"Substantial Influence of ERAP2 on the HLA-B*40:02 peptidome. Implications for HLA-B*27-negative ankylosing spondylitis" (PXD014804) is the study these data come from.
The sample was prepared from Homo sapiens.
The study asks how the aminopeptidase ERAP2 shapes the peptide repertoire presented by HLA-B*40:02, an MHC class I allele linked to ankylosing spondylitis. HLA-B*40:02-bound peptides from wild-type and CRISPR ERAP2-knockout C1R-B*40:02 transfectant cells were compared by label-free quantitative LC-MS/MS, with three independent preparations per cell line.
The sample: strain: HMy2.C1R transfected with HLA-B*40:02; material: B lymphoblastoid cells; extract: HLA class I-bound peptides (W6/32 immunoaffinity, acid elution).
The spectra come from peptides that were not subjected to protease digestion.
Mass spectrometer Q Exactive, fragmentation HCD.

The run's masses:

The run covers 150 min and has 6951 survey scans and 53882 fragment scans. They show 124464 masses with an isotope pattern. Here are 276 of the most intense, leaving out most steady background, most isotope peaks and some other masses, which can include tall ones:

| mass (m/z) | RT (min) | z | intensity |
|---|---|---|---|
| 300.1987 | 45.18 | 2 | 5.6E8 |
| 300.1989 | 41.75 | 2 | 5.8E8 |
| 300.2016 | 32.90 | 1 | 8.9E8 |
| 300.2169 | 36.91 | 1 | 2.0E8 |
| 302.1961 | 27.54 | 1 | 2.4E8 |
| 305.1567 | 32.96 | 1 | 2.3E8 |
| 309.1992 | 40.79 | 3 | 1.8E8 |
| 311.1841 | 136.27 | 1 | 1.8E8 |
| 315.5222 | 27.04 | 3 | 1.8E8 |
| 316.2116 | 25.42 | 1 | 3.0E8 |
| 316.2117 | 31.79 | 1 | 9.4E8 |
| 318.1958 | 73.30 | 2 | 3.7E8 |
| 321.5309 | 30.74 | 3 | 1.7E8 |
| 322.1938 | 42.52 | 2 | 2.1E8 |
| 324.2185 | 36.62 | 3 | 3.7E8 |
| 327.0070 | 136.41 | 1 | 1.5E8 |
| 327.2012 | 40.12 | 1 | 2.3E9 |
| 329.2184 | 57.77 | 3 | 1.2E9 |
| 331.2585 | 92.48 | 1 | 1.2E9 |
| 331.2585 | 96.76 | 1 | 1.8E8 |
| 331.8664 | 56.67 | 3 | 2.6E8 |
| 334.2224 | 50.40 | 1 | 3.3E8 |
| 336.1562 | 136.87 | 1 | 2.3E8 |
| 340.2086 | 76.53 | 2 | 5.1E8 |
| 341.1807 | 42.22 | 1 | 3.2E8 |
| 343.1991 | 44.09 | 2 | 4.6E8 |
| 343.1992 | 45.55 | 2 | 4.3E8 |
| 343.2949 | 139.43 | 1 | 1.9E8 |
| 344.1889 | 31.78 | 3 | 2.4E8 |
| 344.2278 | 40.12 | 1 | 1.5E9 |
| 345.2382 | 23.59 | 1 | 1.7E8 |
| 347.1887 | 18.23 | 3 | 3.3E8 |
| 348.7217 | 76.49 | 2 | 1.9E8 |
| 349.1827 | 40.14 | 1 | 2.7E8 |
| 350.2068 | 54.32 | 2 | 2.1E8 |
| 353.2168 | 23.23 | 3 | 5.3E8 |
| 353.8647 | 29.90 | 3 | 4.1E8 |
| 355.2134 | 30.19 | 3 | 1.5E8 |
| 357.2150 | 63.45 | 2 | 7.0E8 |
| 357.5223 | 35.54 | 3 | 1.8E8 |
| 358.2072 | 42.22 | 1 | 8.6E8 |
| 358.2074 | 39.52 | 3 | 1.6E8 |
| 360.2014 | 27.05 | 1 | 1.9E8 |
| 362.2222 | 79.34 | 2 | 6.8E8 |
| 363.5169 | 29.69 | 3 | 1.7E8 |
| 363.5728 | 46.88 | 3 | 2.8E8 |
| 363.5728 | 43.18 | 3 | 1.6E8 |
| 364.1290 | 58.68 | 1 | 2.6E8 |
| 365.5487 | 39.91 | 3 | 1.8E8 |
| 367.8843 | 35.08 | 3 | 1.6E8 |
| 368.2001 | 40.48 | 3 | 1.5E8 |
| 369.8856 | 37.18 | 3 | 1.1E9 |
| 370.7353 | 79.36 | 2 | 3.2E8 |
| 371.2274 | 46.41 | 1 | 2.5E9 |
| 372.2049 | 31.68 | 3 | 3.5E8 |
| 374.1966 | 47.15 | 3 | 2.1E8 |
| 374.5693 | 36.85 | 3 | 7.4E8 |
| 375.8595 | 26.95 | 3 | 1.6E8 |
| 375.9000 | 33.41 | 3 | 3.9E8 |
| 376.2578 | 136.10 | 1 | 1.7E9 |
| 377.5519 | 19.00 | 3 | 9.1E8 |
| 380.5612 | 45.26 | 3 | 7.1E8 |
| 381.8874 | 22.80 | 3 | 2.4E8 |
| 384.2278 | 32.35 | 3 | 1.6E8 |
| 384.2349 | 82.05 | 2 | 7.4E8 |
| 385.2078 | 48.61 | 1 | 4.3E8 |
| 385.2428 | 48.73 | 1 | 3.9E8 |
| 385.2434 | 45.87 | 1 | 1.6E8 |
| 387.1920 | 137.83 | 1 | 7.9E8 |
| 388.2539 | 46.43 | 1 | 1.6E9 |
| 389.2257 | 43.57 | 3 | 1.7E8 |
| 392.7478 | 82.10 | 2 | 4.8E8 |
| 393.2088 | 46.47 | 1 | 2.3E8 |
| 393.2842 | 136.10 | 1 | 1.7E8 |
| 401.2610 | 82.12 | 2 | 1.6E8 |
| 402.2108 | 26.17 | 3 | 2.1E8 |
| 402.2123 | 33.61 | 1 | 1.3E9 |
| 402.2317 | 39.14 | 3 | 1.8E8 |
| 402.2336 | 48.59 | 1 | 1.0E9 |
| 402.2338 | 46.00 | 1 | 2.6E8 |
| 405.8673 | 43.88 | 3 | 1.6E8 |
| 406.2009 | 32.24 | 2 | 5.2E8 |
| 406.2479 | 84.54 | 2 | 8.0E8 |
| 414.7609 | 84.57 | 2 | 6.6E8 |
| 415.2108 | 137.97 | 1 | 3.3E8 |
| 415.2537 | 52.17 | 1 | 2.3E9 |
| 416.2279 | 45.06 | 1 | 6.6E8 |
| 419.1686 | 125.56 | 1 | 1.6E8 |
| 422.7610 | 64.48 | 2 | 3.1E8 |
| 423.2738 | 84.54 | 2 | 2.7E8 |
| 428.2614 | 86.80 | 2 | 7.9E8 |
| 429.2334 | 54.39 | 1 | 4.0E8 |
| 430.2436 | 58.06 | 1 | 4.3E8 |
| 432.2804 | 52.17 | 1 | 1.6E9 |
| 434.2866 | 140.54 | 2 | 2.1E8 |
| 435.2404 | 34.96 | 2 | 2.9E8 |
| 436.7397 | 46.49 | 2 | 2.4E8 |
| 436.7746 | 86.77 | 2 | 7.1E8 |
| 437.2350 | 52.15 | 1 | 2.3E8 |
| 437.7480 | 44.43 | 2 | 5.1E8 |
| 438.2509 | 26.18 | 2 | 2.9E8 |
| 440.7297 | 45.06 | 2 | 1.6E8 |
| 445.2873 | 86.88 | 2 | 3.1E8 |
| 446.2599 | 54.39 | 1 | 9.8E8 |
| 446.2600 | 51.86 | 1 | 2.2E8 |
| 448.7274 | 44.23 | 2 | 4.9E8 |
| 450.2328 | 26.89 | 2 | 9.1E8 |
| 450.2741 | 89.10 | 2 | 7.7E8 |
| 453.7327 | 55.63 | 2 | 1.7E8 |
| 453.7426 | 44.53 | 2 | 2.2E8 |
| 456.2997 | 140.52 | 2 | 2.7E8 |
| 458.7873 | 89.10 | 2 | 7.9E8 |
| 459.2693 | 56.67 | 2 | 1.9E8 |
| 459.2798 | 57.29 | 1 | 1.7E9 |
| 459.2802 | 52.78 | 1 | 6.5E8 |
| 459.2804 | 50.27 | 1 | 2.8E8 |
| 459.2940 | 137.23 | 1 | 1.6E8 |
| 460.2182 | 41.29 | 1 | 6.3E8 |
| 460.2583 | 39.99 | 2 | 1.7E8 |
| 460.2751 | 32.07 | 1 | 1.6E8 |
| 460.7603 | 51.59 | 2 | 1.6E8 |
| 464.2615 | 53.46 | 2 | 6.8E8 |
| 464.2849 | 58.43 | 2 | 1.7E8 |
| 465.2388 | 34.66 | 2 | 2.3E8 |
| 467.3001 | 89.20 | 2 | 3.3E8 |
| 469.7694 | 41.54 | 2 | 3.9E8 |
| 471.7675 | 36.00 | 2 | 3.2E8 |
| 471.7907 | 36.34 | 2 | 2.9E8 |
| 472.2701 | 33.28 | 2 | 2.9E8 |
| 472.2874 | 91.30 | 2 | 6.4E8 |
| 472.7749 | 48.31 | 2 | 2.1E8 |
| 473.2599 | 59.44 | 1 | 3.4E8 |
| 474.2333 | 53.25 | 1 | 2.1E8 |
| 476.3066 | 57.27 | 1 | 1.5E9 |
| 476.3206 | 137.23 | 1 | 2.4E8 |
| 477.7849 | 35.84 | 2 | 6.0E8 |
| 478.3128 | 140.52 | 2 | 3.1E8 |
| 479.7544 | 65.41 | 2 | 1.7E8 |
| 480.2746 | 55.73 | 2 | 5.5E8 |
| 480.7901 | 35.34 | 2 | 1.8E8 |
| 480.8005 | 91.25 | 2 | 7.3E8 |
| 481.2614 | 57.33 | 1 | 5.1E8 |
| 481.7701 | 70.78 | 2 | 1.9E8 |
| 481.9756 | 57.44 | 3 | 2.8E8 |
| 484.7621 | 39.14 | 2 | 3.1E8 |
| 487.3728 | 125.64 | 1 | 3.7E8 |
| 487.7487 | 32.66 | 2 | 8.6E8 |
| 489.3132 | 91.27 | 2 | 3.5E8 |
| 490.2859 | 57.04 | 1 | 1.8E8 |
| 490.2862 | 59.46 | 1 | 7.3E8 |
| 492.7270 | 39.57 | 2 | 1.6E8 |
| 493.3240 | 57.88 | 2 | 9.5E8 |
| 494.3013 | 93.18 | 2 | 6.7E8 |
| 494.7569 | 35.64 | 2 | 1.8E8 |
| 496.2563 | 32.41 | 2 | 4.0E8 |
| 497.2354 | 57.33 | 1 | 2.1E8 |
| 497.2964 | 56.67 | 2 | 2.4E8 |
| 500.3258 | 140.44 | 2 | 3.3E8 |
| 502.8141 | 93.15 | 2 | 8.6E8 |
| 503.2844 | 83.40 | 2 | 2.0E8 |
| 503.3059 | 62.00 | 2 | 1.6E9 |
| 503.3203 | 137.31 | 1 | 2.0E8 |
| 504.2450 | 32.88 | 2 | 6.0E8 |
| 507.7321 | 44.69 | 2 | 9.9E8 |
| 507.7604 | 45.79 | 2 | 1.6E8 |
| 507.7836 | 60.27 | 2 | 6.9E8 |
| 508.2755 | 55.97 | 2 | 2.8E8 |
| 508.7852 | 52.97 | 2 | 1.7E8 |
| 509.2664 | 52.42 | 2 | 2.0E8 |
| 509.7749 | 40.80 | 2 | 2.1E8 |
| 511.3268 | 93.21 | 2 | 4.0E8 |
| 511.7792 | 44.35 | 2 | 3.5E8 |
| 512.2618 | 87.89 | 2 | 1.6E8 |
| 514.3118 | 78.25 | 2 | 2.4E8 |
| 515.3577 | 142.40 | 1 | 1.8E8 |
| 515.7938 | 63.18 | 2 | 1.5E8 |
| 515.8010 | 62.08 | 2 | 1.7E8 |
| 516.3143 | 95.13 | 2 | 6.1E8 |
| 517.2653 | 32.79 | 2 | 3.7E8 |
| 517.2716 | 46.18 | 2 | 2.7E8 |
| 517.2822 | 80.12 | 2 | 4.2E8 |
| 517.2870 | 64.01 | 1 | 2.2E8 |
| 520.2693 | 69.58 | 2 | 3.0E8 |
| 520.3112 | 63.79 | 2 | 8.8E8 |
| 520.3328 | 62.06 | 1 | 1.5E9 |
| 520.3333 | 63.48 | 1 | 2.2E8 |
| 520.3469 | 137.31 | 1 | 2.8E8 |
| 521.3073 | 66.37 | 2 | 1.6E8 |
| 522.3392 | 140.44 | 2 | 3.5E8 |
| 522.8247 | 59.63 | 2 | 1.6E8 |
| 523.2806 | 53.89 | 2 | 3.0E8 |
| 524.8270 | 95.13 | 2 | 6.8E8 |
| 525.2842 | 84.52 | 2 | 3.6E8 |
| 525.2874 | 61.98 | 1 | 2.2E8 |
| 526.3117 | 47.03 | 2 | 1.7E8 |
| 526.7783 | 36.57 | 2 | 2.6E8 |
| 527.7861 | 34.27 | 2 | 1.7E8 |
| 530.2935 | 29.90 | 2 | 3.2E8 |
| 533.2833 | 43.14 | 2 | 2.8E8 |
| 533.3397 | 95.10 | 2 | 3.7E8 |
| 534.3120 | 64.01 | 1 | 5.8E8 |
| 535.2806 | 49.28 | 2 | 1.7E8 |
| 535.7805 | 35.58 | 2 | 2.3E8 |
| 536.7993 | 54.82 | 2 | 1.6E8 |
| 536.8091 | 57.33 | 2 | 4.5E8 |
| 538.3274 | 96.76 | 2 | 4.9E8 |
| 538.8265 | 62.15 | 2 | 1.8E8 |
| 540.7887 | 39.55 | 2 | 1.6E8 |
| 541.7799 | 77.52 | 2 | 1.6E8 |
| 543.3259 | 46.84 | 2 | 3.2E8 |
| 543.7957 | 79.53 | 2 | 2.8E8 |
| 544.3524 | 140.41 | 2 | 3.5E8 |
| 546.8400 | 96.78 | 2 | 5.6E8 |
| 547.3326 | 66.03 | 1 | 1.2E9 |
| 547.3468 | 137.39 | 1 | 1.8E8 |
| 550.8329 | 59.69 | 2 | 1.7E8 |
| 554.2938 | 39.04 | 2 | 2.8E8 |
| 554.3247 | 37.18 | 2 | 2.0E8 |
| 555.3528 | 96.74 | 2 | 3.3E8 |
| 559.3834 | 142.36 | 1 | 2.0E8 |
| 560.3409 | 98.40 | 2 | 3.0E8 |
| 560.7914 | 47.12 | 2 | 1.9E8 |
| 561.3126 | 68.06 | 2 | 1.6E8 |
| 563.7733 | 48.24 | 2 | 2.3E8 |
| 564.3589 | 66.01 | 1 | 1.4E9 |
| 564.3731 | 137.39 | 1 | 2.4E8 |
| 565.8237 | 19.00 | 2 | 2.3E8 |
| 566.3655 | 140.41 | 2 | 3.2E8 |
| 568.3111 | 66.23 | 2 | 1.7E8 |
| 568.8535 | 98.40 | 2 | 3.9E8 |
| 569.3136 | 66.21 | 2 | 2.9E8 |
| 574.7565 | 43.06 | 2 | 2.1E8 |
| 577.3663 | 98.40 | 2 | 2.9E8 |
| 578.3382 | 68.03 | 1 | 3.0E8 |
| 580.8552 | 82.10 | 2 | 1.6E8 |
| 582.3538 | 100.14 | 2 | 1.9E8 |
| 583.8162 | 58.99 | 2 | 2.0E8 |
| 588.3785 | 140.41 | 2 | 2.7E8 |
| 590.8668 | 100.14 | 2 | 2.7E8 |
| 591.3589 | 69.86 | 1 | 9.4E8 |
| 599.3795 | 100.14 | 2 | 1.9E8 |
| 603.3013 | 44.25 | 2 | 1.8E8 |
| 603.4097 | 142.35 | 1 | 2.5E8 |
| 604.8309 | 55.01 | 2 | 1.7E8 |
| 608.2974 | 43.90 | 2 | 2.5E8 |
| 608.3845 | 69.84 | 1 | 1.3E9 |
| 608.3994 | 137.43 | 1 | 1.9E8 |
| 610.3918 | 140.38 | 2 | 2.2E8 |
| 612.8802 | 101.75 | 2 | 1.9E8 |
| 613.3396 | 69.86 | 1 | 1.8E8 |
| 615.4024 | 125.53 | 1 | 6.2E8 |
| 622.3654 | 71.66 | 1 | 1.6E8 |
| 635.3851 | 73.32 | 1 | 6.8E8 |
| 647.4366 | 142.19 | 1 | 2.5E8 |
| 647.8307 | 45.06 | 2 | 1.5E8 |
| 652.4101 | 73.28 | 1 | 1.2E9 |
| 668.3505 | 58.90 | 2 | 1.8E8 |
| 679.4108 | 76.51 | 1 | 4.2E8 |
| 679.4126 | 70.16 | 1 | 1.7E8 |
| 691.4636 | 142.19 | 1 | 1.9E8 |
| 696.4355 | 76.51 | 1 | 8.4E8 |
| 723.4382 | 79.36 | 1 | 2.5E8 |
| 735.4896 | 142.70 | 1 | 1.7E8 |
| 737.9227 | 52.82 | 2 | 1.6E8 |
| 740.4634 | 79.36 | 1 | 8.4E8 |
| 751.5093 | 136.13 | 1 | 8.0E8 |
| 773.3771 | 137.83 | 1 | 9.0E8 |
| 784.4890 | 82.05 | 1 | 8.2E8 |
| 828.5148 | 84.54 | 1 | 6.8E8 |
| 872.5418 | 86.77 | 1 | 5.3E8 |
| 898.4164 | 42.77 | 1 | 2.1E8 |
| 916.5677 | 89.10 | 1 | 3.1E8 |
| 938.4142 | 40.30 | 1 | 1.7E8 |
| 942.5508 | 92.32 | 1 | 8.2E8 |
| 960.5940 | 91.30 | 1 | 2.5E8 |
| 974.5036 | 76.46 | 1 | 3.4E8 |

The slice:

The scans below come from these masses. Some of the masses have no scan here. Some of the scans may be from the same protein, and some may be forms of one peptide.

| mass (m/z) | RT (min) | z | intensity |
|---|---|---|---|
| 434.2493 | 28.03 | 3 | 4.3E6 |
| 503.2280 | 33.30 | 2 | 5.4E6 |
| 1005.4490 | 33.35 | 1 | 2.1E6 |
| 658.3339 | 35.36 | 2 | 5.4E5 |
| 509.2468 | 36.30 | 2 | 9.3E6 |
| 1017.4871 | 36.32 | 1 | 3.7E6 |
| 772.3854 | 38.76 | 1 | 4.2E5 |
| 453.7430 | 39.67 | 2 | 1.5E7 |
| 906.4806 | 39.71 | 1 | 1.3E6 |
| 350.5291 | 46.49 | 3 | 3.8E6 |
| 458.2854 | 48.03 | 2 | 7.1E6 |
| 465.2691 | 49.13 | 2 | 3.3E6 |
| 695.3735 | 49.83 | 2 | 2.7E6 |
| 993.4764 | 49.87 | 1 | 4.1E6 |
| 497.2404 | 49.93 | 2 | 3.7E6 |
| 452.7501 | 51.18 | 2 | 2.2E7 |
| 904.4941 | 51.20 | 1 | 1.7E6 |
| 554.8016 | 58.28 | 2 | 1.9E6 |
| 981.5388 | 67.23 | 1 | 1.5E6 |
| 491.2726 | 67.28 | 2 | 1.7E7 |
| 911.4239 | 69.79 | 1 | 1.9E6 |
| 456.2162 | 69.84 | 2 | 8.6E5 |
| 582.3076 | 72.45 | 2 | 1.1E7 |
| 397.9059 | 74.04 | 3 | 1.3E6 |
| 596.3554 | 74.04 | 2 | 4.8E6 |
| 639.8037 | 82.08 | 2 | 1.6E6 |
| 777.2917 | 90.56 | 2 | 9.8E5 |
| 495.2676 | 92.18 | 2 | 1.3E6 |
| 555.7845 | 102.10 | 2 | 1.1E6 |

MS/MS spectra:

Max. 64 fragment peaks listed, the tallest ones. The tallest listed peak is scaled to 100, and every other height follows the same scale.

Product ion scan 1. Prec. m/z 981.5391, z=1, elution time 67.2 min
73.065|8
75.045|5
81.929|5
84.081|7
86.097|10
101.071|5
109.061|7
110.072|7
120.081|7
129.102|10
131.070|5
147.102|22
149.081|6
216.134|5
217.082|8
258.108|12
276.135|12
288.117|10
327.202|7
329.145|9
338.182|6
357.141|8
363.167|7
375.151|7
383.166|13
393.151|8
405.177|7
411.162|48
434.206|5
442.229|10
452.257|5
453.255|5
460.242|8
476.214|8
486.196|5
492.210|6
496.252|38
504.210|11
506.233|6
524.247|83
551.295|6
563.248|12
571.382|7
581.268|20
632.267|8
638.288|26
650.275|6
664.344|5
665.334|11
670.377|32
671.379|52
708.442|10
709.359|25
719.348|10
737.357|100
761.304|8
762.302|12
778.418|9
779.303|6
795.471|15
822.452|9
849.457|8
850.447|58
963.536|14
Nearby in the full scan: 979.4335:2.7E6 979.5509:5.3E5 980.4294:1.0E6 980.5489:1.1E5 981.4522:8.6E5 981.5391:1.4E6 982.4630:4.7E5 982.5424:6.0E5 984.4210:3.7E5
Annotation:
571.38 → y6
708.44 → y7
795.47 → y8
411.16 → b4
524.25 → b5
581.27 → b6
638.29 → b7
737.36 → b8
850.45 → b9
506.23 → b5-H2O
719.35 → b8-H2O
383.17 → a4
496.25 → a5
709.36 → a8
822.45 → a9
327.20 → int(IGGV)
338.18 → int(SHI)
86.10 → imm. L/I
110.07 → imm. H
Proposed peptides:
1) GESHIGGVLL (high, 99%)
Further peaks fit a co-eluting peptide: SEASFQEAL (1+, m/z 981.45): b2 217.08, b3 288.12, b4 375.15, y4 460.24, b6 650.28

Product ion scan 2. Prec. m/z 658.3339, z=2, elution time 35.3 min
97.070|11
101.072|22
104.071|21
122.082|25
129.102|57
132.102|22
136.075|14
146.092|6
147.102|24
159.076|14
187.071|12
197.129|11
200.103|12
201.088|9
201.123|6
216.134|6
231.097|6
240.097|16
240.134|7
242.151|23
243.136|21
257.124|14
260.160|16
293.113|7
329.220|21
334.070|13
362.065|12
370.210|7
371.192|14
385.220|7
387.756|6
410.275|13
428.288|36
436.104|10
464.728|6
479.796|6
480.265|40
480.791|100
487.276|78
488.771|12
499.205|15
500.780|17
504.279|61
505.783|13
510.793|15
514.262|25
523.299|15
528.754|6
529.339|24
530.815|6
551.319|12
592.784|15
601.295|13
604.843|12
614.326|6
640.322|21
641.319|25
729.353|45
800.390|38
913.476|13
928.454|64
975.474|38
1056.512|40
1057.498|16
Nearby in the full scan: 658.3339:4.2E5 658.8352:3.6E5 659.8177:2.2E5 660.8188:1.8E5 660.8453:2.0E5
Annotation:
132.10 → y1
260.16 → y2
385.22 → b3
514.26 → b4
601.30 → b5
729.35 → b6
800.39 → b7
928.45 → b8
464.73 → b8^2
1056.51 → b9
528.75 → b9^2
592.78 → b10^2
242.15 → y2-H2O
243.14 → y2-NH3
370.21 → y3-H2O
371.19 → y3-NH3
101.07 → imm. Q
Proposed peptides:
1) REVESQAQQQL (high, 99%)

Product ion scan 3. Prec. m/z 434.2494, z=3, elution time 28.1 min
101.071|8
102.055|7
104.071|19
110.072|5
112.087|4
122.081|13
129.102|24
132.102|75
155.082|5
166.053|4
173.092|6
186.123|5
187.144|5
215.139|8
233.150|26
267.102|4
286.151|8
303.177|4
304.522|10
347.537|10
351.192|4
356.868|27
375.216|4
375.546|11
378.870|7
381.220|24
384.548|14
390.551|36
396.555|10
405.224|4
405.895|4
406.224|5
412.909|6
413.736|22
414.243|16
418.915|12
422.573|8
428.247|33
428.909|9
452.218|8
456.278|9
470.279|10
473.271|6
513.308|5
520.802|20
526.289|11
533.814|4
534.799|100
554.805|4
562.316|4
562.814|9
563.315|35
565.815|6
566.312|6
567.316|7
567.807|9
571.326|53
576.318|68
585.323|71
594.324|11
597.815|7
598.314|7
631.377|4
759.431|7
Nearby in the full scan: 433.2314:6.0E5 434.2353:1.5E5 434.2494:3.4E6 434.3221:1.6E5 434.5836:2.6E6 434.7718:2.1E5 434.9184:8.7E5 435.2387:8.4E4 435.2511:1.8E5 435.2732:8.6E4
Annotation:
132.10 → y1
233.15 → y2
631.38 → y5
759.43 → y6
286.15 → b2
414.24 → b3
413.74 → b6^2
470.28 → b7^2
534.80 → b8^2
585.32 → b9^2
215.14 → y2-H2O
405.22 → b6-NH3^2
526.29 → b8-NH3^2
576.32 → b9-H2O^2
428.25 → parent-H2O^3
101.07 → imm. Q
102.06 → imm. E
112.09 → imm. R-NH3
Proposed peptides:
1) REKQQRIETL (high, 99%)

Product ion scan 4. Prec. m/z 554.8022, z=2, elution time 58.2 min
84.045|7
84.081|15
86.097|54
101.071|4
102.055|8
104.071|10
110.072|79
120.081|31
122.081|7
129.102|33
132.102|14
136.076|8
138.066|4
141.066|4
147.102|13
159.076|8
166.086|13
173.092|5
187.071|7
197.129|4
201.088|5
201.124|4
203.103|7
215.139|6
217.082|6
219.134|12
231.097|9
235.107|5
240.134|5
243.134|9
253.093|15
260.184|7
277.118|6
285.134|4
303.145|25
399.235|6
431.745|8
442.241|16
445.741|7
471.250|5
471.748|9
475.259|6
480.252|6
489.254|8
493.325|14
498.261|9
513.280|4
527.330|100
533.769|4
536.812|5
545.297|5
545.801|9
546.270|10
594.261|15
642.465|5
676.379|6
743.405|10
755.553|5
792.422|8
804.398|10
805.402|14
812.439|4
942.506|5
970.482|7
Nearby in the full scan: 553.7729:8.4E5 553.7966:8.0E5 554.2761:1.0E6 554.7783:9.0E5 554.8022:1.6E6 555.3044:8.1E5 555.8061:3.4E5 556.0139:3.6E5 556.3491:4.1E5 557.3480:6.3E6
Annotation:
132.10 → y1
219.13 → y2
399.24 → b3
527.33 → b4
743.41 → b6
445.74 → b7^2
489.25 → b8^2
201.12 → y2-H2O
480.25 → b8-H2O^2
545.80 → parent-H2O^2
84.05 → imm. E-H2O
84.08 → imm. K-NH3
86.10 → imm. L/I
102.06 → imm. E
120.08 → imm. F
Proposed peptides:
1) REIKTDFSL (high, 98%)

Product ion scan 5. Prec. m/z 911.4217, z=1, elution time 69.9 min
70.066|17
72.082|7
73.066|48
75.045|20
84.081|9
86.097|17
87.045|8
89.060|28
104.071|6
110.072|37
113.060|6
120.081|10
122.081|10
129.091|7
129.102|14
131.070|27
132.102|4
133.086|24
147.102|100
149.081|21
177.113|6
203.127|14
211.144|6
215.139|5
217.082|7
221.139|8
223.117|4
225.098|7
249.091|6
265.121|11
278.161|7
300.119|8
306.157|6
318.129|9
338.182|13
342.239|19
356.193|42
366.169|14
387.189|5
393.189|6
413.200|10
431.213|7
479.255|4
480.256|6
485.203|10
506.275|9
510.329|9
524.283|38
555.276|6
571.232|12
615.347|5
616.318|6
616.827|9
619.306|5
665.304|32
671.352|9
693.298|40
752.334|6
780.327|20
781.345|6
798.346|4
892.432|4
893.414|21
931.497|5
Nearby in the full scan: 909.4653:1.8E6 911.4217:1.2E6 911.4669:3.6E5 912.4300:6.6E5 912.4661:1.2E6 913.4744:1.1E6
Annotation:
132.10 → y1
356.19 → y3
524.28 → y5
671.35 → y6
485.20 → b4
693.30 → b6
780.33 → b7
338.18 → y3-H2O
506.28 → y5-H2O
665.30 → a6
752.33 → a7
893.41 → parent-H2O
306.16 → int(PAH)
393.19 → int(PAHS)
70.07 → imm. P
86.10 → imm. L/I
110.07 → imm. H
120.08 → imm. F
Proposed peptides:
1) (-17.03)-QEFPAHSL (fairly high, 90%)

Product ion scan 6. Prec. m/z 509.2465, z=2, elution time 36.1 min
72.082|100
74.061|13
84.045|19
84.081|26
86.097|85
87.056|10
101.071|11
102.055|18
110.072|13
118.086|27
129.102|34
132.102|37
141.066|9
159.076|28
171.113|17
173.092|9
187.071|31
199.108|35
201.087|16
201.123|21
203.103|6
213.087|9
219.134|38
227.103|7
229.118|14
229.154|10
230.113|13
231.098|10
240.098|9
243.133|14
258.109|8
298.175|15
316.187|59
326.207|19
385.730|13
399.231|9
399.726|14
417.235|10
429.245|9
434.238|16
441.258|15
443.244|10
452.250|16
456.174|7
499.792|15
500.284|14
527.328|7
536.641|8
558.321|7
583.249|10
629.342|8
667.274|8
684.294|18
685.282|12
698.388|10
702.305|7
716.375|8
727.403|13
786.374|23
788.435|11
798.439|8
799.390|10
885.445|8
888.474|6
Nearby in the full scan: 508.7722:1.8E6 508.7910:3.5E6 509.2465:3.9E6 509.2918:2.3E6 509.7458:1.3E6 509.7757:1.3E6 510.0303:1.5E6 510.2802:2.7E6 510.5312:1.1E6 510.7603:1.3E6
Annotation:
118.09 → y1
219.13 → y2
316.19 → y3
417.24 → y4
258.11 → b2
702.31 → b6
201.12 → y2-H2O
298.18 → y3-H2O
240.10 → b2-H2O
456.17 → b4-NH3
583.25 → b5-H2O
684.29 → b6-H2O
685.28 → b6-NH3
101.07 → a1
230.11 → a2
72.08 → imm. V
74.06 → imm. T
84.05 → imm. E-H2O
87.06 → imm. N
102.06 → imm. E
Proposed peptides:
1) QENTQTPTV (high, 99%)

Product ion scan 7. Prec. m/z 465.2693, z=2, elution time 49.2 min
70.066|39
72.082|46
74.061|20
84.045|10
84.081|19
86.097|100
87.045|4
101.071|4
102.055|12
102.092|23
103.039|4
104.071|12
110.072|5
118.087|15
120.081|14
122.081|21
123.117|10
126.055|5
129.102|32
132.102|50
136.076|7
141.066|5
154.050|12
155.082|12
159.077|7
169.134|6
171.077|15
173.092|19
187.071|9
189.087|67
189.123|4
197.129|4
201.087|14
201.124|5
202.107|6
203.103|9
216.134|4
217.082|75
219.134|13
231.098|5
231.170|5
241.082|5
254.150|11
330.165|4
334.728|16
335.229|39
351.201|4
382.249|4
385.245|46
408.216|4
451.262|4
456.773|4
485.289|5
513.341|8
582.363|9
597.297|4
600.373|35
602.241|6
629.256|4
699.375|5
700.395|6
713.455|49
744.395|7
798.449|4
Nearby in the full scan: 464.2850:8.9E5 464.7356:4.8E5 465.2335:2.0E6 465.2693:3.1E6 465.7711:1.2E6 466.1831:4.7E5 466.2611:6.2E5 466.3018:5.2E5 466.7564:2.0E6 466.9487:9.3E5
Annotation:
132.10 → y1
231.17 → y2
385.25 → y4
513.34 → y5
600.37 → y6
713.46 → y7
217.08 → b2
330.17 → b3
699.38 → b7
582.36 → y6-H2O
189.09 → a2
155.08 → int(PG)
201.12 → int(LS)
216.13 → int(SK)
254.15 → int(PGV)
70.07 → imm. P
72.08 → imm. V
84.05 → imm. E-H2O
84.08 → imm. K-NH3
86.10 → imm. L/I
102.06 → imm. E
Proposed peptides:
1) SELSKPGVL (high, 99%)

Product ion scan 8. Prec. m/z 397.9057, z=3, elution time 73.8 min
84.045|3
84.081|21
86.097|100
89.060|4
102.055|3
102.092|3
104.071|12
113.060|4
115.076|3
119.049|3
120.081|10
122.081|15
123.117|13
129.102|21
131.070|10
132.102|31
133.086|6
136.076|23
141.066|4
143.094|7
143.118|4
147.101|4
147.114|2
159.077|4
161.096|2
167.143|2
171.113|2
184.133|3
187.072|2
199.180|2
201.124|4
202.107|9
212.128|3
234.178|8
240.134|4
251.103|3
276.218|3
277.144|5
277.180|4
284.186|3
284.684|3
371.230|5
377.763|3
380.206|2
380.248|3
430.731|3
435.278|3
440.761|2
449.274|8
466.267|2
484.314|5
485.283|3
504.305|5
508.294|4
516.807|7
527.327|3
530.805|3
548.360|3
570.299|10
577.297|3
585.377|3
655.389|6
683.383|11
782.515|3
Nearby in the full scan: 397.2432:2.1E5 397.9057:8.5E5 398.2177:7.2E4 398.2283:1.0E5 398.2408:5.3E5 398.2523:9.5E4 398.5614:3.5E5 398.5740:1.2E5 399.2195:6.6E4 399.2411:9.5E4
Annotation:
132.10 → y1
371.23 → b3
484.31 → b4
782.52 → b7
449.27 → b8^2
530.81 → b9^2
240.13 → b2-H2O
440.76 → b8-NH3^2
84.05 → imm. E-H2O
84.08 → imm. K-NH3
86.10 → imm. L/I
102.06 → imm. E
136.08 → imm. Y
Proposed peptides:
1) KEILKGLDYL (high, 99%)

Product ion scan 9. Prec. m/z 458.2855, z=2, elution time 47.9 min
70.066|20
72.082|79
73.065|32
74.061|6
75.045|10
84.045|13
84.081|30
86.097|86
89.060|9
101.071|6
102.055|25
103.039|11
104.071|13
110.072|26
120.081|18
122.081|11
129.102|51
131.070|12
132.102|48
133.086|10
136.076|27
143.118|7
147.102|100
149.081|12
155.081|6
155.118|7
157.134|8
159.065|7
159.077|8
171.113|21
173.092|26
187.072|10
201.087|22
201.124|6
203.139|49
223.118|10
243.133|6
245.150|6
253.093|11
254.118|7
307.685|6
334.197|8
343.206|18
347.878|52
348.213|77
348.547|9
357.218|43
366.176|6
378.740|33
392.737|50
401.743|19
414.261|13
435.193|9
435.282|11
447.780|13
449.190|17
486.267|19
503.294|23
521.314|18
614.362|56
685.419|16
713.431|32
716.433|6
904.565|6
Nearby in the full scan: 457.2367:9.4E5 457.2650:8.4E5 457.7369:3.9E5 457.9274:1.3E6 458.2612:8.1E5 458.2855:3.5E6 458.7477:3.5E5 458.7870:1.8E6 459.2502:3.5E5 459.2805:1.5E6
Annotation:
132.10 → y1
203.14 → y2
486.27 → b4
614.36 → b5
307.69 → b5^2
713.43 → b6
357.22 → b6^2
392.74 → b7^2
348.21 → b6-H2O^2
72.08 → imm. V
84.05 → imm. E-H2O
84.08 → imm. K-NH3
86.10 → imm. L/I
102.06 → imm. E
Proposed peptides:
1) RESLKVAL (fairly high, 90%)

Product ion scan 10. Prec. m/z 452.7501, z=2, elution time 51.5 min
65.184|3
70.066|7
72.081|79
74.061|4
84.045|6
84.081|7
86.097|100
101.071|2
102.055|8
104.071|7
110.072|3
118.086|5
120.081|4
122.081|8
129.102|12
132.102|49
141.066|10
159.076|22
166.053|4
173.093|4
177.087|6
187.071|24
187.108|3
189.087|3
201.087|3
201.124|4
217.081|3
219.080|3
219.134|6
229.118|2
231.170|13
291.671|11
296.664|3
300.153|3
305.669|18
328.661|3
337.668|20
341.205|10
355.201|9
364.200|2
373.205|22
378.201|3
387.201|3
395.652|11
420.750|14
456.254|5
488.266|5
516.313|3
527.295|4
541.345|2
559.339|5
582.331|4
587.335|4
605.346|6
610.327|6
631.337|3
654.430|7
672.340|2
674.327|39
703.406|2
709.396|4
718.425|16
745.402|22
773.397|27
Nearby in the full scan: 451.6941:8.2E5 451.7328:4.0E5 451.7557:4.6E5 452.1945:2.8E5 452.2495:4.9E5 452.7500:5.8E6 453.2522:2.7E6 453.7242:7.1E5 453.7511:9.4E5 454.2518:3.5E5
Annotation:
132.10 → y1
231.17 → y2
378.20 → y3
605.35 → y5
718.43 → y6
187.07 → b2
300.15 → b3
456.25 → b4
527.30 → b5
674.33 → b6
337.67 → b6^2
773.40 → b7
387.20 → b7^2
541.35 → y5-CH4SO
654.43 → y6-CH4SO
610.33 → b6-CH4SO
328.66 → b6-H2O^2
709.40 → b7-CH4SO
159.08 → a2
745.40 → a7
420.75 → parent-CH4SO^2
219.08 → int(AM(+15.99))
488.27 → int(LRAM(+15.99))
72.08 → imm. V
84.05 → imm. E-H2O
86.10 → imm. L/I
102.06 → imm. E
Proposed peptides:
1) GELRAM(+15.99)VL (high, 99%)

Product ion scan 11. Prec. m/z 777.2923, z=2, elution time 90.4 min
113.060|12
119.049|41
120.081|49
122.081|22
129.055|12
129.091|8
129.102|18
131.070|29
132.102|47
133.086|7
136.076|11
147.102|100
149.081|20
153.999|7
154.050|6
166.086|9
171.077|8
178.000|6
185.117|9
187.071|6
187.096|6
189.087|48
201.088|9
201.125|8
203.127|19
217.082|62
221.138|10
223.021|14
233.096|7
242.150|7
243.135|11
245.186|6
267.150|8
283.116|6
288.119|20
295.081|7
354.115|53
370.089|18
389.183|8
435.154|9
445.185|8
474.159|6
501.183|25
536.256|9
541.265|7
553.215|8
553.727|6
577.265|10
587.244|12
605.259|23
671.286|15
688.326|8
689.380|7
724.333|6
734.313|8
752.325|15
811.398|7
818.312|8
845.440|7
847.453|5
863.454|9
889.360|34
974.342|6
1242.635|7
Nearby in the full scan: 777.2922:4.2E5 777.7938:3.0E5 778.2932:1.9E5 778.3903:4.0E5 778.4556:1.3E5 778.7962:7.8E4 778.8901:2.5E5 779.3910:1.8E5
Annotation: none made
Proposed peptides: not identified

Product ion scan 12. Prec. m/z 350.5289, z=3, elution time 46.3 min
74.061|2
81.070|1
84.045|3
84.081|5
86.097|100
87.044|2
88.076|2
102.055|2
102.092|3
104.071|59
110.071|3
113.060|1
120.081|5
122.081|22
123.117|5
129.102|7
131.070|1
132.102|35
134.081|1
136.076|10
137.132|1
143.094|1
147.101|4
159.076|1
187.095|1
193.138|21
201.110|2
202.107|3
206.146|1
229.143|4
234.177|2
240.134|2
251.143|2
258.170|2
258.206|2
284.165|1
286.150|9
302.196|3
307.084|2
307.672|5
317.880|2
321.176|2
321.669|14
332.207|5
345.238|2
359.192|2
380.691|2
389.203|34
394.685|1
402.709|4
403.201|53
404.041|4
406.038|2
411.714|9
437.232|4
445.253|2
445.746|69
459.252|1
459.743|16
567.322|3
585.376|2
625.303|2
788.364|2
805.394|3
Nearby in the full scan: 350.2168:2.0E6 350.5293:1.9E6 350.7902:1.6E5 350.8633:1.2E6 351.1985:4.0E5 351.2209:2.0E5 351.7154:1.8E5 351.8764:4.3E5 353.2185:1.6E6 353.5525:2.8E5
Annotation:
132.10 → y1
286.15 → b2
321.67 → b5^2
805.39 → b6
403.20 → b6^2
459.74 → b7^2
625.30 → b5-NH3
788.36 → b6-NH3
394.69 → b6-NH3^2
84.05 → imm. E-H2O
86.10 → imm. L/I
102.06 → imm. E
136.08 → imm. Y
Proposed peptides:
1) REERAYIL (high, 99%)

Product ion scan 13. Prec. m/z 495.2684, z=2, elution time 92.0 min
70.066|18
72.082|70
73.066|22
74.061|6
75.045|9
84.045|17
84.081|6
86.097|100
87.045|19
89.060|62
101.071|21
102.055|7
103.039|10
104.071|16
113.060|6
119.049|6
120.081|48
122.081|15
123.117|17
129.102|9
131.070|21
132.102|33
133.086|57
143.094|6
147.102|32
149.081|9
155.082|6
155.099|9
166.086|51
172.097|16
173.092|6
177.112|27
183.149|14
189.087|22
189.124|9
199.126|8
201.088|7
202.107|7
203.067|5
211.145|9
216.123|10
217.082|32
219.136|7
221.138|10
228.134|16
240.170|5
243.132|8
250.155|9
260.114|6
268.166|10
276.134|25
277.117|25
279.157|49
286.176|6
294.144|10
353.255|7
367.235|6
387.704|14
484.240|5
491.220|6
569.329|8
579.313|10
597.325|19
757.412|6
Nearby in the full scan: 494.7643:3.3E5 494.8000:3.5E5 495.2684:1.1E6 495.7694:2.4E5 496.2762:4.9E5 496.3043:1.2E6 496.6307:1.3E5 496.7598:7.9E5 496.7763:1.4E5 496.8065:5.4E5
Annotation:
166.09 → y1
294.14 → y2
217.08 → b2
484.24 → b5
597.33 → b6
276.13 → y2-H2O
277.12 → y2-NH3
579.31 → b6-H2O
189.09 → a2
569.33 → a6
268.17 → int(LGP)
367.24 → int(GPIV)
70.07 → imm. P
72.08 → imm. V
84.05 → imm. E-H2O
86.10 → imm. L/I
101.07 → imm. Q
102.06 → imm. E
120.08 → imm. F
Proposed peptides:
1) SELGPIVQF (high, 99%)

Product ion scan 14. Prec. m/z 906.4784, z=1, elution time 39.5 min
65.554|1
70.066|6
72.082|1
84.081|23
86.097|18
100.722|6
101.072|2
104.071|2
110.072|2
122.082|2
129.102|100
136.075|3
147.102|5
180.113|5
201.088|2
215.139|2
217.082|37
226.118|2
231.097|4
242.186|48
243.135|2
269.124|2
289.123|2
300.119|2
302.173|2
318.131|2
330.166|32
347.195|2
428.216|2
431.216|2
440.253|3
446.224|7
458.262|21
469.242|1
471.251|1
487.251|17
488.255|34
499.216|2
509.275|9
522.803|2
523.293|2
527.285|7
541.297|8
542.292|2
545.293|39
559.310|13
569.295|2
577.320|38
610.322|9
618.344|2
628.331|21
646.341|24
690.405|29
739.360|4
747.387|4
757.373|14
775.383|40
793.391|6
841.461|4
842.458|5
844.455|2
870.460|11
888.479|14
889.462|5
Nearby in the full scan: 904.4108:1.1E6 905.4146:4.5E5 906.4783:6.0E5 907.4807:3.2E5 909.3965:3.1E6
Annotation:
577.32 → y5
690.41 → y6
217.08 → b2
330.17 → b3
458.26 → b4
545.29 → b5
646.34 → b6
775.38 → b7
243.14 → y2-H2O
431.22 → y4-H2O
559.31 → y5-H2O
440.25 → b4-H2O
527.29 → b5-H2O
628.33 → b6-H2O
757.37 → b7-H2O
302.17 → a3
618.34 → a6
747.39 → a7
231.10 → int(TE)
242.19 → int(LK)
300.12 → int(STE-H2O)
318.13 → int(STE)
446.22 → int(KSTE)
84.08 → imm. K-NH3
86.10 → imm. L/I
Proposed peptides:
1) SELKSTEL (high, 99%)

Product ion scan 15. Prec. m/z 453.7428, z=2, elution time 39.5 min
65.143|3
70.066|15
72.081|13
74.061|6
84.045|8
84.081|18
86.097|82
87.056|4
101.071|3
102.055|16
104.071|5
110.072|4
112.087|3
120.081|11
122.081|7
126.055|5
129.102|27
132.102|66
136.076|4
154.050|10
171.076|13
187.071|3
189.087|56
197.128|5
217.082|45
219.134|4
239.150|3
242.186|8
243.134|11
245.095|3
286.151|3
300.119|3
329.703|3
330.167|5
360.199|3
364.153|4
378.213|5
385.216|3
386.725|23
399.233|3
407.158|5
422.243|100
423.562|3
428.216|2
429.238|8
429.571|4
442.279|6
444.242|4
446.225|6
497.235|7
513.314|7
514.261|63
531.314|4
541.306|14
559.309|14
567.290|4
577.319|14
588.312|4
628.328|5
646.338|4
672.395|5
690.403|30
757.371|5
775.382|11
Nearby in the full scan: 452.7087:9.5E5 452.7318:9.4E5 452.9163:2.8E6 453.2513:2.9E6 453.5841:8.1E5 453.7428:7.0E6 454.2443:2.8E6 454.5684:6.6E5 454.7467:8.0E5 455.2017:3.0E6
Same neutral mass as scan 14, in a different charge state and at about the same time. Shared peaks include scan 14's b2, b3, b6, b7, y5 and y6.
Annotation:
132.10 → y1
577.32 → y5
690.40 → y6
217.08 → b2
330.17 → b3
646.34 → b6
775.38 → b7
243.13 → y2-H2O
559.31 → y5-H2O
672.40 → y6-H2O
628.33 → b6-H2O
757.37 → b7-H2O
189.09 → a2
242.19 → int(LK)
446.23 → int(KSTE)
74.06 → imm. T
84.05 → imm. E-H2O
84.08 → imm. K-NH3
86.10 → imm. L/I
102.06 → imm. E
Proposed peptides:
1) SELKSTEL (high, 99%)
Further peaks fit a co-eluting peptide: REIDVRIDRNA (3+, m/z 452.92): b2 286.15, y3 360.20, b3 399.23, b4 514.26, y5 588.31

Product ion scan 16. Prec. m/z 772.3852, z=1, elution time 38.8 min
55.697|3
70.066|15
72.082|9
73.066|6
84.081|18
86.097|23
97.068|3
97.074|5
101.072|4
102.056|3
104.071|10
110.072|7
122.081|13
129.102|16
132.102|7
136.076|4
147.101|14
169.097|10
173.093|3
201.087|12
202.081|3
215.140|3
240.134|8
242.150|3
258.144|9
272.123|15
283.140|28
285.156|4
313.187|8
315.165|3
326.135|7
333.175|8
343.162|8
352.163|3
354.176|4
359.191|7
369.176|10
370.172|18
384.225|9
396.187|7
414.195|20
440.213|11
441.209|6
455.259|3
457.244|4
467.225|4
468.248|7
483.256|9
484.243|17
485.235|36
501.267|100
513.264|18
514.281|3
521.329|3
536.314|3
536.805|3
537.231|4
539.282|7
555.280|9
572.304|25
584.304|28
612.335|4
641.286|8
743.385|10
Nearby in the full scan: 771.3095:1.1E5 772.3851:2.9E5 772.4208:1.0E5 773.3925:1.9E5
Annotation:
132.10 → y1
333.18 → y3
501.27 → y5
572.30 → y6
201.09 → b2
272.12 → b3
369.18 → b4
440.21 → b5
641.29 → b7
315.17 → y3-H2O
483.26 → y5-H2O
484.24 → y5-NH3
555.28 → y6-NH3
537.23 → b6-NH3
173.09 → a2
240.13 → int(APA)
283.14 → int(PAN)
354.18 → int(APAN)
370.17 → int(PANS)
70.07 → imm. P
86.10 → imm. L/I
102.06 → imm. E
Proposed peptides:
1) AEAPANSL (high, 99%)

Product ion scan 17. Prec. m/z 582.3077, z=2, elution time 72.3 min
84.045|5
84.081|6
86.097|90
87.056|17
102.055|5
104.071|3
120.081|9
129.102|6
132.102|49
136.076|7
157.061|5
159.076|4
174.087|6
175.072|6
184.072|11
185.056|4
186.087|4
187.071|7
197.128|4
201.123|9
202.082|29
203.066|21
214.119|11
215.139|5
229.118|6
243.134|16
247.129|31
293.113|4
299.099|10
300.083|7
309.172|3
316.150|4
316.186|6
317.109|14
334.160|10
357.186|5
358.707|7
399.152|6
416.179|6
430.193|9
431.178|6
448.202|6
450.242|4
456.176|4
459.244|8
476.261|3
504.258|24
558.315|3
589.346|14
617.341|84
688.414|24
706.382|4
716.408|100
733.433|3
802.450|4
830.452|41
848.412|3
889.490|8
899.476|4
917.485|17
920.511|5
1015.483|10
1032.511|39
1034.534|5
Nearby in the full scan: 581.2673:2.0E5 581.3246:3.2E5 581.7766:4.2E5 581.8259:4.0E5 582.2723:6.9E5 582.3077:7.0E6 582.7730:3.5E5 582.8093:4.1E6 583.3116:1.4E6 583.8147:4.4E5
Annotation:
132.10 → y1
247.13 → y2
334.16 → y3
448.20 → y4
357.19 → b3
504.26 → b4
617.34 → b5
309.17 → b5^2
716.41 → b6
358.71 → b6^2
830.45 → b7
917.49 → b8
459.24 → b8^2
1032.51 → b9
229.12 → y2-H2O
316.15 → y3-H2O
430.19 → y4-H2O
431.18 → y4-NH3
899.48 → b8-H2O
450.24 → b8-H2O^2
1015.48 → b9-NH3
476.26 → a4
589.35 → a5
688.41 → a6
889.49 → a8
174.09 → int(NS-CO)
175.07 → int(SD-CO)
184.07 → int(NS-H2O)
185.06 → int(SD-H2O)
202.08 → int(NS)
203.07 → int(SD)
214.12 → int(VN)
299.10 → int(NSD-H2O)
317.11 → int(NSD)
416.18 → int(VNSD)
84.05 → imm. E-H2O
86.10 → imm. L/I
87.06 → imm. N
102.06 → imm. E
120.08 → imm. F
Proposed peptides:
1) REAFLVNSDL (high, 99%)

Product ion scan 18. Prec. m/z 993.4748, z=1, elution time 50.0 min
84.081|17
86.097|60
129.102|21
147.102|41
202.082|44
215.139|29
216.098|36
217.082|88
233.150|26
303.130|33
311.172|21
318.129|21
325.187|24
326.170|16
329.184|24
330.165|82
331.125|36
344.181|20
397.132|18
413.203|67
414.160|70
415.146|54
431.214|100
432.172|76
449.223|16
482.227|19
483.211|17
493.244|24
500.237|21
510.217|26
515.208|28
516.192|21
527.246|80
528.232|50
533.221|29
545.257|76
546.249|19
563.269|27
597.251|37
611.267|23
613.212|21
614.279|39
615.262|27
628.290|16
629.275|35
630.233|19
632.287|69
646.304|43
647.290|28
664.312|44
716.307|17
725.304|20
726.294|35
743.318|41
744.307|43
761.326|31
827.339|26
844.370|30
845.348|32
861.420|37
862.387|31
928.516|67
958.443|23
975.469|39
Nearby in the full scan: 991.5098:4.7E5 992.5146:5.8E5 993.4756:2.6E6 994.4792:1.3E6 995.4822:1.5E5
Annotation:
233.15 → y2
449.22 → y4
563.27 → y5
664.31 → y6
217.08 → b2
330.17 → b3
431.21 → b4
545.26 → b5
632.29 → b6
761.33 → b7
862.39 → b8
215.14 → y2-H2O
344.18 → y3-H2O
646.30 → y6-H2O
647.29 → y6-NH3
413.20 → b4-H2O
527.25 → b5-H2O
528.23 → b5-NH3
614.28 → b6-H2O
615.26 → b6-NH3
743.32 → b7-H2O
744.31 → b7-NH3
844.37 → b8-H2O
845.35 → b8-NH3
975.47 → parent-H2O
202.08 → int(NS)
216.10 → int(TN)
303.13 → int(TNS)
311.17 → int(ITN-H2O)
318.13 → int(SET)
329.18 → int(ITN)
331.13 → int(NSE)
432.17 → int(TNSE)
86.10 → imm. L/I
Proposed peptides:
1) SEITNSETL (high, 99%)

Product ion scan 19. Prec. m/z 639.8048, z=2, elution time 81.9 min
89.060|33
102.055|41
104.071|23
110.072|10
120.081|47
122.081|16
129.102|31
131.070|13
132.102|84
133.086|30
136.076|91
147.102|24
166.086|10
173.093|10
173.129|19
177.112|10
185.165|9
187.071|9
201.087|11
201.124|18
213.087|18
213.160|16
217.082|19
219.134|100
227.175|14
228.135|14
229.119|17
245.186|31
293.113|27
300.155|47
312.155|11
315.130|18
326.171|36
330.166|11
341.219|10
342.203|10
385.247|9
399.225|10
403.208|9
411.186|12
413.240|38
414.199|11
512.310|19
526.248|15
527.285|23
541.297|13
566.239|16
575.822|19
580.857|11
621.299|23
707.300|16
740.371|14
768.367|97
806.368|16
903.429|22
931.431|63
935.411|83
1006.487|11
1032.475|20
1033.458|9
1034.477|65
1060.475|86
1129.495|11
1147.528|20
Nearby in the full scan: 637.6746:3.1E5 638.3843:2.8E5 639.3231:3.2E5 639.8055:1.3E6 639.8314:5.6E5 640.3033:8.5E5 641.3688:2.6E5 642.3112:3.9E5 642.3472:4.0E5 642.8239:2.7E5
Annotation:
132.10 → y1
219.13 → y2
621.30 → b5
768.37 → b6
931.43 → b7
1060.48 → b8
201.12 → y2-H2O
330.17 → y3-H2O
1129.50 → b9-H2O
740.37 → a6
1032.48 → a8
102.06 → imm. E
120.08 → imm. F
136.08 → imm. Y
Proposed peptides:
1) REFSTFYESL (high, 99%)

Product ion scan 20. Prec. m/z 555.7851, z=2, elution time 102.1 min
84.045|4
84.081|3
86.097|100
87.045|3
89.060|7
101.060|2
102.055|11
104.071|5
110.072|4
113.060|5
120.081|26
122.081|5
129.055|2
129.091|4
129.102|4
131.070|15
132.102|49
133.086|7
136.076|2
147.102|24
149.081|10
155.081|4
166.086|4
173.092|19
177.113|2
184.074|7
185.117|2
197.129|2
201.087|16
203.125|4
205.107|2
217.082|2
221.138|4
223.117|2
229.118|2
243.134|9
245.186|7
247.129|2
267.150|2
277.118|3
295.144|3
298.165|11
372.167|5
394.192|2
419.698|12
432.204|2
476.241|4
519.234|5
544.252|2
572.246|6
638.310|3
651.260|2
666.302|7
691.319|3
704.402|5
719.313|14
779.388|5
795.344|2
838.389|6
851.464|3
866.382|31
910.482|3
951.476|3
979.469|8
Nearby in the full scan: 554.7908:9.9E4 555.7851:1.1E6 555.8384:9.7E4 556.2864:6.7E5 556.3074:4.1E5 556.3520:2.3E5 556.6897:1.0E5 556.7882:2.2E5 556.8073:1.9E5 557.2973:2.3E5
Annotation:
132.10 → y1
245.19 → y2
910.48 → y7
201.09 → b2
572.25 → b5
719.31 → b6
866.38 → b7
979.47 → b8
173.09 → a2
544.25 → a5
691.32 → a6
838.39 → a7
951.48 → a8
267.15 → int(FF-CO)
295.14 → int(FF)
372.17 → int(AYH)
432.20 → int(HFF)
519.23 → int(AYHF)
84.05 → imm. E-H2O
86.10 → imm. L/I
102.06 → imm. E
110.07 → imm. H
120.08 → imm. F
136.08 → imm. Y
Proposed peptides:
1) AEAYHFFIL (high, 99%)

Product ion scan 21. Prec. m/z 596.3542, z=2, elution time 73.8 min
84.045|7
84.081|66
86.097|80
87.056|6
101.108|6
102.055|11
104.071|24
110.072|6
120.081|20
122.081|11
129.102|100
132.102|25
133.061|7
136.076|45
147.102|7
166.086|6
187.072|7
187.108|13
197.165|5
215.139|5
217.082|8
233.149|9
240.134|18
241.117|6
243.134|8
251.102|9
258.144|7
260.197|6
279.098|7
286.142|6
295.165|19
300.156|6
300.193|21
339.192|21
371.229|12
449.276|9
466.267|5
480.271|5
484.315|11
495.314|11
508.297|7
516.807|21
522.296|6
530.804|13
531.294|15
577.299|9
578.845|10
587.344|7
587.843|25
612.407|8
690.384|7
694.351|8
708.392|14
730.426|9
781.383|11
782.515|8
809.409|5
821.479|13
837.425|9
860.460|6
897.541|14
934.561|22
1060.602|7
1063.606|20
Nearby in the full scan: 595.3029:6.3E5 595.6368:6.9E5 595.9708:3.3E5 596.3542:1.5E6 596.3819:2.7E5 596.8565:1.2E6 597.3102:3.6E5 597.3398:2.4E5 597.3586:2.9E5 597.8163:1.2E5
Same neutral mass as scan 8, in a different charge state and at about the same time. The peaks in common include that scan's b3, b4, b7, b8^2, b9^2 and y1.
Annotation:
132.10 → y1
295.17 → y2
708.39 → y6
821.48 → y7
934.56 → y8
1063.61 → y9
258.14 → b2
371.23 → b3
484.32 → b4
612.41 → b5
782.52 → b7
897.54 → b8
449.28 → b8^2
1060.60 → b9
530.80 → b9^2
690.38 → y6-H2O
240.13 → b2-H2O
241.12 → b2-NH3
522.30 → b9-NH3^2
101.11 → a1
587.34 → parent-H2O^2
587.84 → parent-NH3^2
215.14 → int(EI-CO)
243.13 → int(EI)
251.10 → int(DY-CO)
279.10 → int(DY)
286.14 → int(GLD)
84.05 → imm. E-H2O
84.08 → imm. K-NH3
86.10 → imm. L/I
102.06 → imm. E
136.08 → imm. Y
Proposed peptides:
1) KEILKGLDYL (high, 99%)

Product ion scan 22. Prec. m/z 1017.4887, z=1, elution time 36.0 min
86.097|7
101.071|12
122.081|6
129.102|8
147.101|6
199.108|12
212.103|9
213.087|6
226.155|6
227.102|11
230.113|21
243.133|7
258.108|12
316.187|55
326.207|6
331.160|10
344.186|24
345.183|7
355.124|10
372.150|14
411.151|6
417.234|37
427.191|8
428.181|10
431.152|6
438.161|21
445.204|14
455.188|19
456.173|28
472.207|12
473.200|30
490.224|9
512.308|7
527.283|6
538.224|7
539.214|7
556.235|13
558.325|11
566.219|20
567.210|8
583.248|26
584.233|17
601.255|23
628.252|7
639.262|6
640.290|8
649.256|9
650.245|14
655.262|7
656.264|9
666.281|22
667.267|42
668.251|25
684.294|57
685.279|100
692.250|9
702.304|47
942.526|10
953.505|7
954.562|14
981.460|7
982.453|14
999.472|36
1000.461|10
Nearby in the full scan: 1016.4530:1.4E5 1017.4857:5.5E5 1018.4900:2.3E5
Same neutral mass as scan 6, at another charge and at about the same time. The peaks in common include that scan's b2, b6, y3 and y4.
Annotation:
316.19 → y3
417.23 → y4
258.11 → b2
372.15 → b3
473.20 → b4
601.26 → b5
702.30 → b6
527.28 → y5-H2O
455.19 → b4-H2O
456.17 → b4-NH3
583.25 → b5-H2O
584.23 → b5-NH3
684.29 → b6-H2O
685.28 → b6-NH3
101.07 → a1
230.11 → a2
445.20 → a4
999.47 → parent-H2O
1000.46 → parent-NH3
199.11 → int(TP)
331.16 → int(TQT)
Proposed peptides:
1) QENTQTPTV (high, 99%)

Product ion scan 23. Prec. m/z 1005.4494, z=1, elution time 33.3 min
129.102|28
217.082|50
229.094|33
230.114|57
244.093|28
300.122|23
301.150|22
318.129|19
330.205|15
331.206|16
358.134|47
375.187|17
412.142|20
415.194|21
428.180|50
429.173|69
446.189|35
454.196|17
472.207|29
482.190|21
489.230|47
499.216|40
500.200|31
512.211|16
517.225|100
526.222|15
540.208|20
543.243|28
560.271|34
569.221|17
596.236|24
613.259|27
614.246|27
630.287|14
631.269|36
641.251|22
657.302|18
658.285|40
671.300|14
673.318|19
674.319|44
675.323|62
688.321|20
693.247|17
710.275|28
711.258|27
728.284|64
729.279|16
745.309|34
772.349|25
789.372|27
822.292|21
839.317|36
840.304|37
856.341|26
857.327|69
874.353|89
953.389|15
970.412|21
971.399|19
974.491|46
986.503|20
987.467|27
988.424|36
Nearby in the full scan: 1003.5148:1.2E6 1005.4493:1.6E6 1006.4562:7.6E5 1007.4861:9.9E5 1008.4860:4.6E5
Annotation:
375.19 → y3
489.23 → y4
560.27 → y5
688.32 → y6
789.37 → y7
217.08 → b2
318.13 → b3
446.19 → b4
517.23 → b5
631.27 → b6
745.31 → b7
874.35 → b8
472.21 → y4-NH3
543.24 → y5-NH3
671.30 → y6-NH3
772.35 → y7-NH3
428.18 → b4-H2O
499.22 → b5-H2O
500.20 → b5-NH3
613.26 → b6-H2O
614.25 → b6-NH3
728.28 → b7-NH3
856.34 → b8-H2O
857.33 → b8-NH3
988.42 → parent-NH3
229.09 → int(NN)
230.11 → int(TQ)
244.09 → int(NE)
301.15 → int(TQA)
358.13 → int(NNE)
415.19 → int(TQAN)
429.17 → int(ANNE)
Proposed peptides:
1) SETQANNEL (high, 99%)

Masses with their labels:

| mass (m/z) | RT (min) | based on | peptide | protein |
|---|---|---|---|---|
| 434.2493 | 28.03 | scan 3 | REKQQRIETL | CEP85 |
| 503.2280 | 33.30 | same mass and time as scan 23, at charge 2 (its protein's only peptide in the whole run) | SETQANNEL | POLD3 (rests on one peptide) |
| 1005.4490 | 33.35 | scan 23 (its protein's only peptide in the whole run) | SETQANNEL | POLD3 (rests on one peptide) |
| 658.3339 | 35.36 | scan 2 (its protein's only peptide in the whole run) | REVESQAQQQL | CACNB3 (rests on one peptide) |
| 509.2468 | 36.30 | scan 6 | QENTQTPTV | NACA (or a close relative) |
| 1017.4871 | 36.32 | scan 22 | QENTQTPTV | NACA (or a close relative) |
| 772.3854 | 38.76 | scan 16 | AEAPANSL | MAVS |
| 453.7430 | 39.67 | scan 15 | SELKSTEL | CEP85 |
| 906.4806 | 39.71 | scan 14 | SELKSTEL | CEP85 |
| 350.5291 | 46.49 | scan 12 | REERAYIL | CCT4 |
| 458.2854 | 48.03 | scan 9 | RESLKVAL | CEP85 |
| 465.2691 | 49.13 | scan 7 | SELSKPGVL | MAVS |
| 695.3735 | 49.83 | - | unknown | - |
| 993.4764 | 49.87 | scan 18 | SEITNSETL | ATM |
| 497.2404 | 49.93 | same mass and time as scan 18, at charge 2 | SEITNSETL | ATM |
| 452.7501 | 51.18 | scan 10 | GELRAM(+15.99)VL | PSME2 |
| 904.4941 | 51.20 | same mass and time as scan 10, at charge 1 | GELRAM(+15.99)VL | PSME2 |
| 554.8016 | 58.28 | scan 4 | REIKTDFSL | NOL8 |
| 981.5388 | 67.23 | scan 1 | GESHIGGVLL | FERMT3 |
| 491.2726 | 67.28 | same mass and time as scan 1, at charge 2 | GESHIGGVLL | FERMT3 |
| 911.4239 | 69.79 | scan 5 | (-17.03)-QEFPAHSL | ZBTB32 |
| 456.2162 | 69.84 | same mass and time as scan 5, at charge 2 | (-17.03)-QEFPAHSL | ZBTB32 |
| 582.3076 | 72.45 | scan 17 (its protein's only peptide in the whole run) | REAFLVNSDL | ORC2 (rests on one peptide) |
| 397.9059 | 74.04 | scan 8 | KEILKGLDYL | STK26 |
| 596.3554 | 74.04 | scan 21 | KEILKGLDYL | STK26 |
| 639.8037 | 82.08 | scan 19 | REFSTFYESL | ATM |
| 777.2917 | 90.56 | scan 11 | unknown | - |
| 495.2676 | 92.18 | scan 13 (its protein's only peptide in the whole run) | SELGPIVQF | MTX2 (rests on one peptide) |
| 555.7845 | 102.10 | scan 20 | AEAYHFFIL | WDR35 |

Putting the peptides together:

- Scans 3, 9, 14 and 15: 3 peptides of Centrosomal protein of 85 kDa (CEP85, Q6P2H3). These scans cover residues 427-434, 470-479 and 502-509 of its 762 residues.
- Scans 7 and 16: 2 peptides of Mitochondrial antiviral-signaling protein (MAVS, Q7Z434). These scans cover residues 287-294 and 416-424 of its 540 residues.
- Scans 18 and 19: 2 peptides of Serine-protein kinase ATM (ATM, Q13315). These scans cover residues 707-715 and 2138-2147 of its 3056 residues.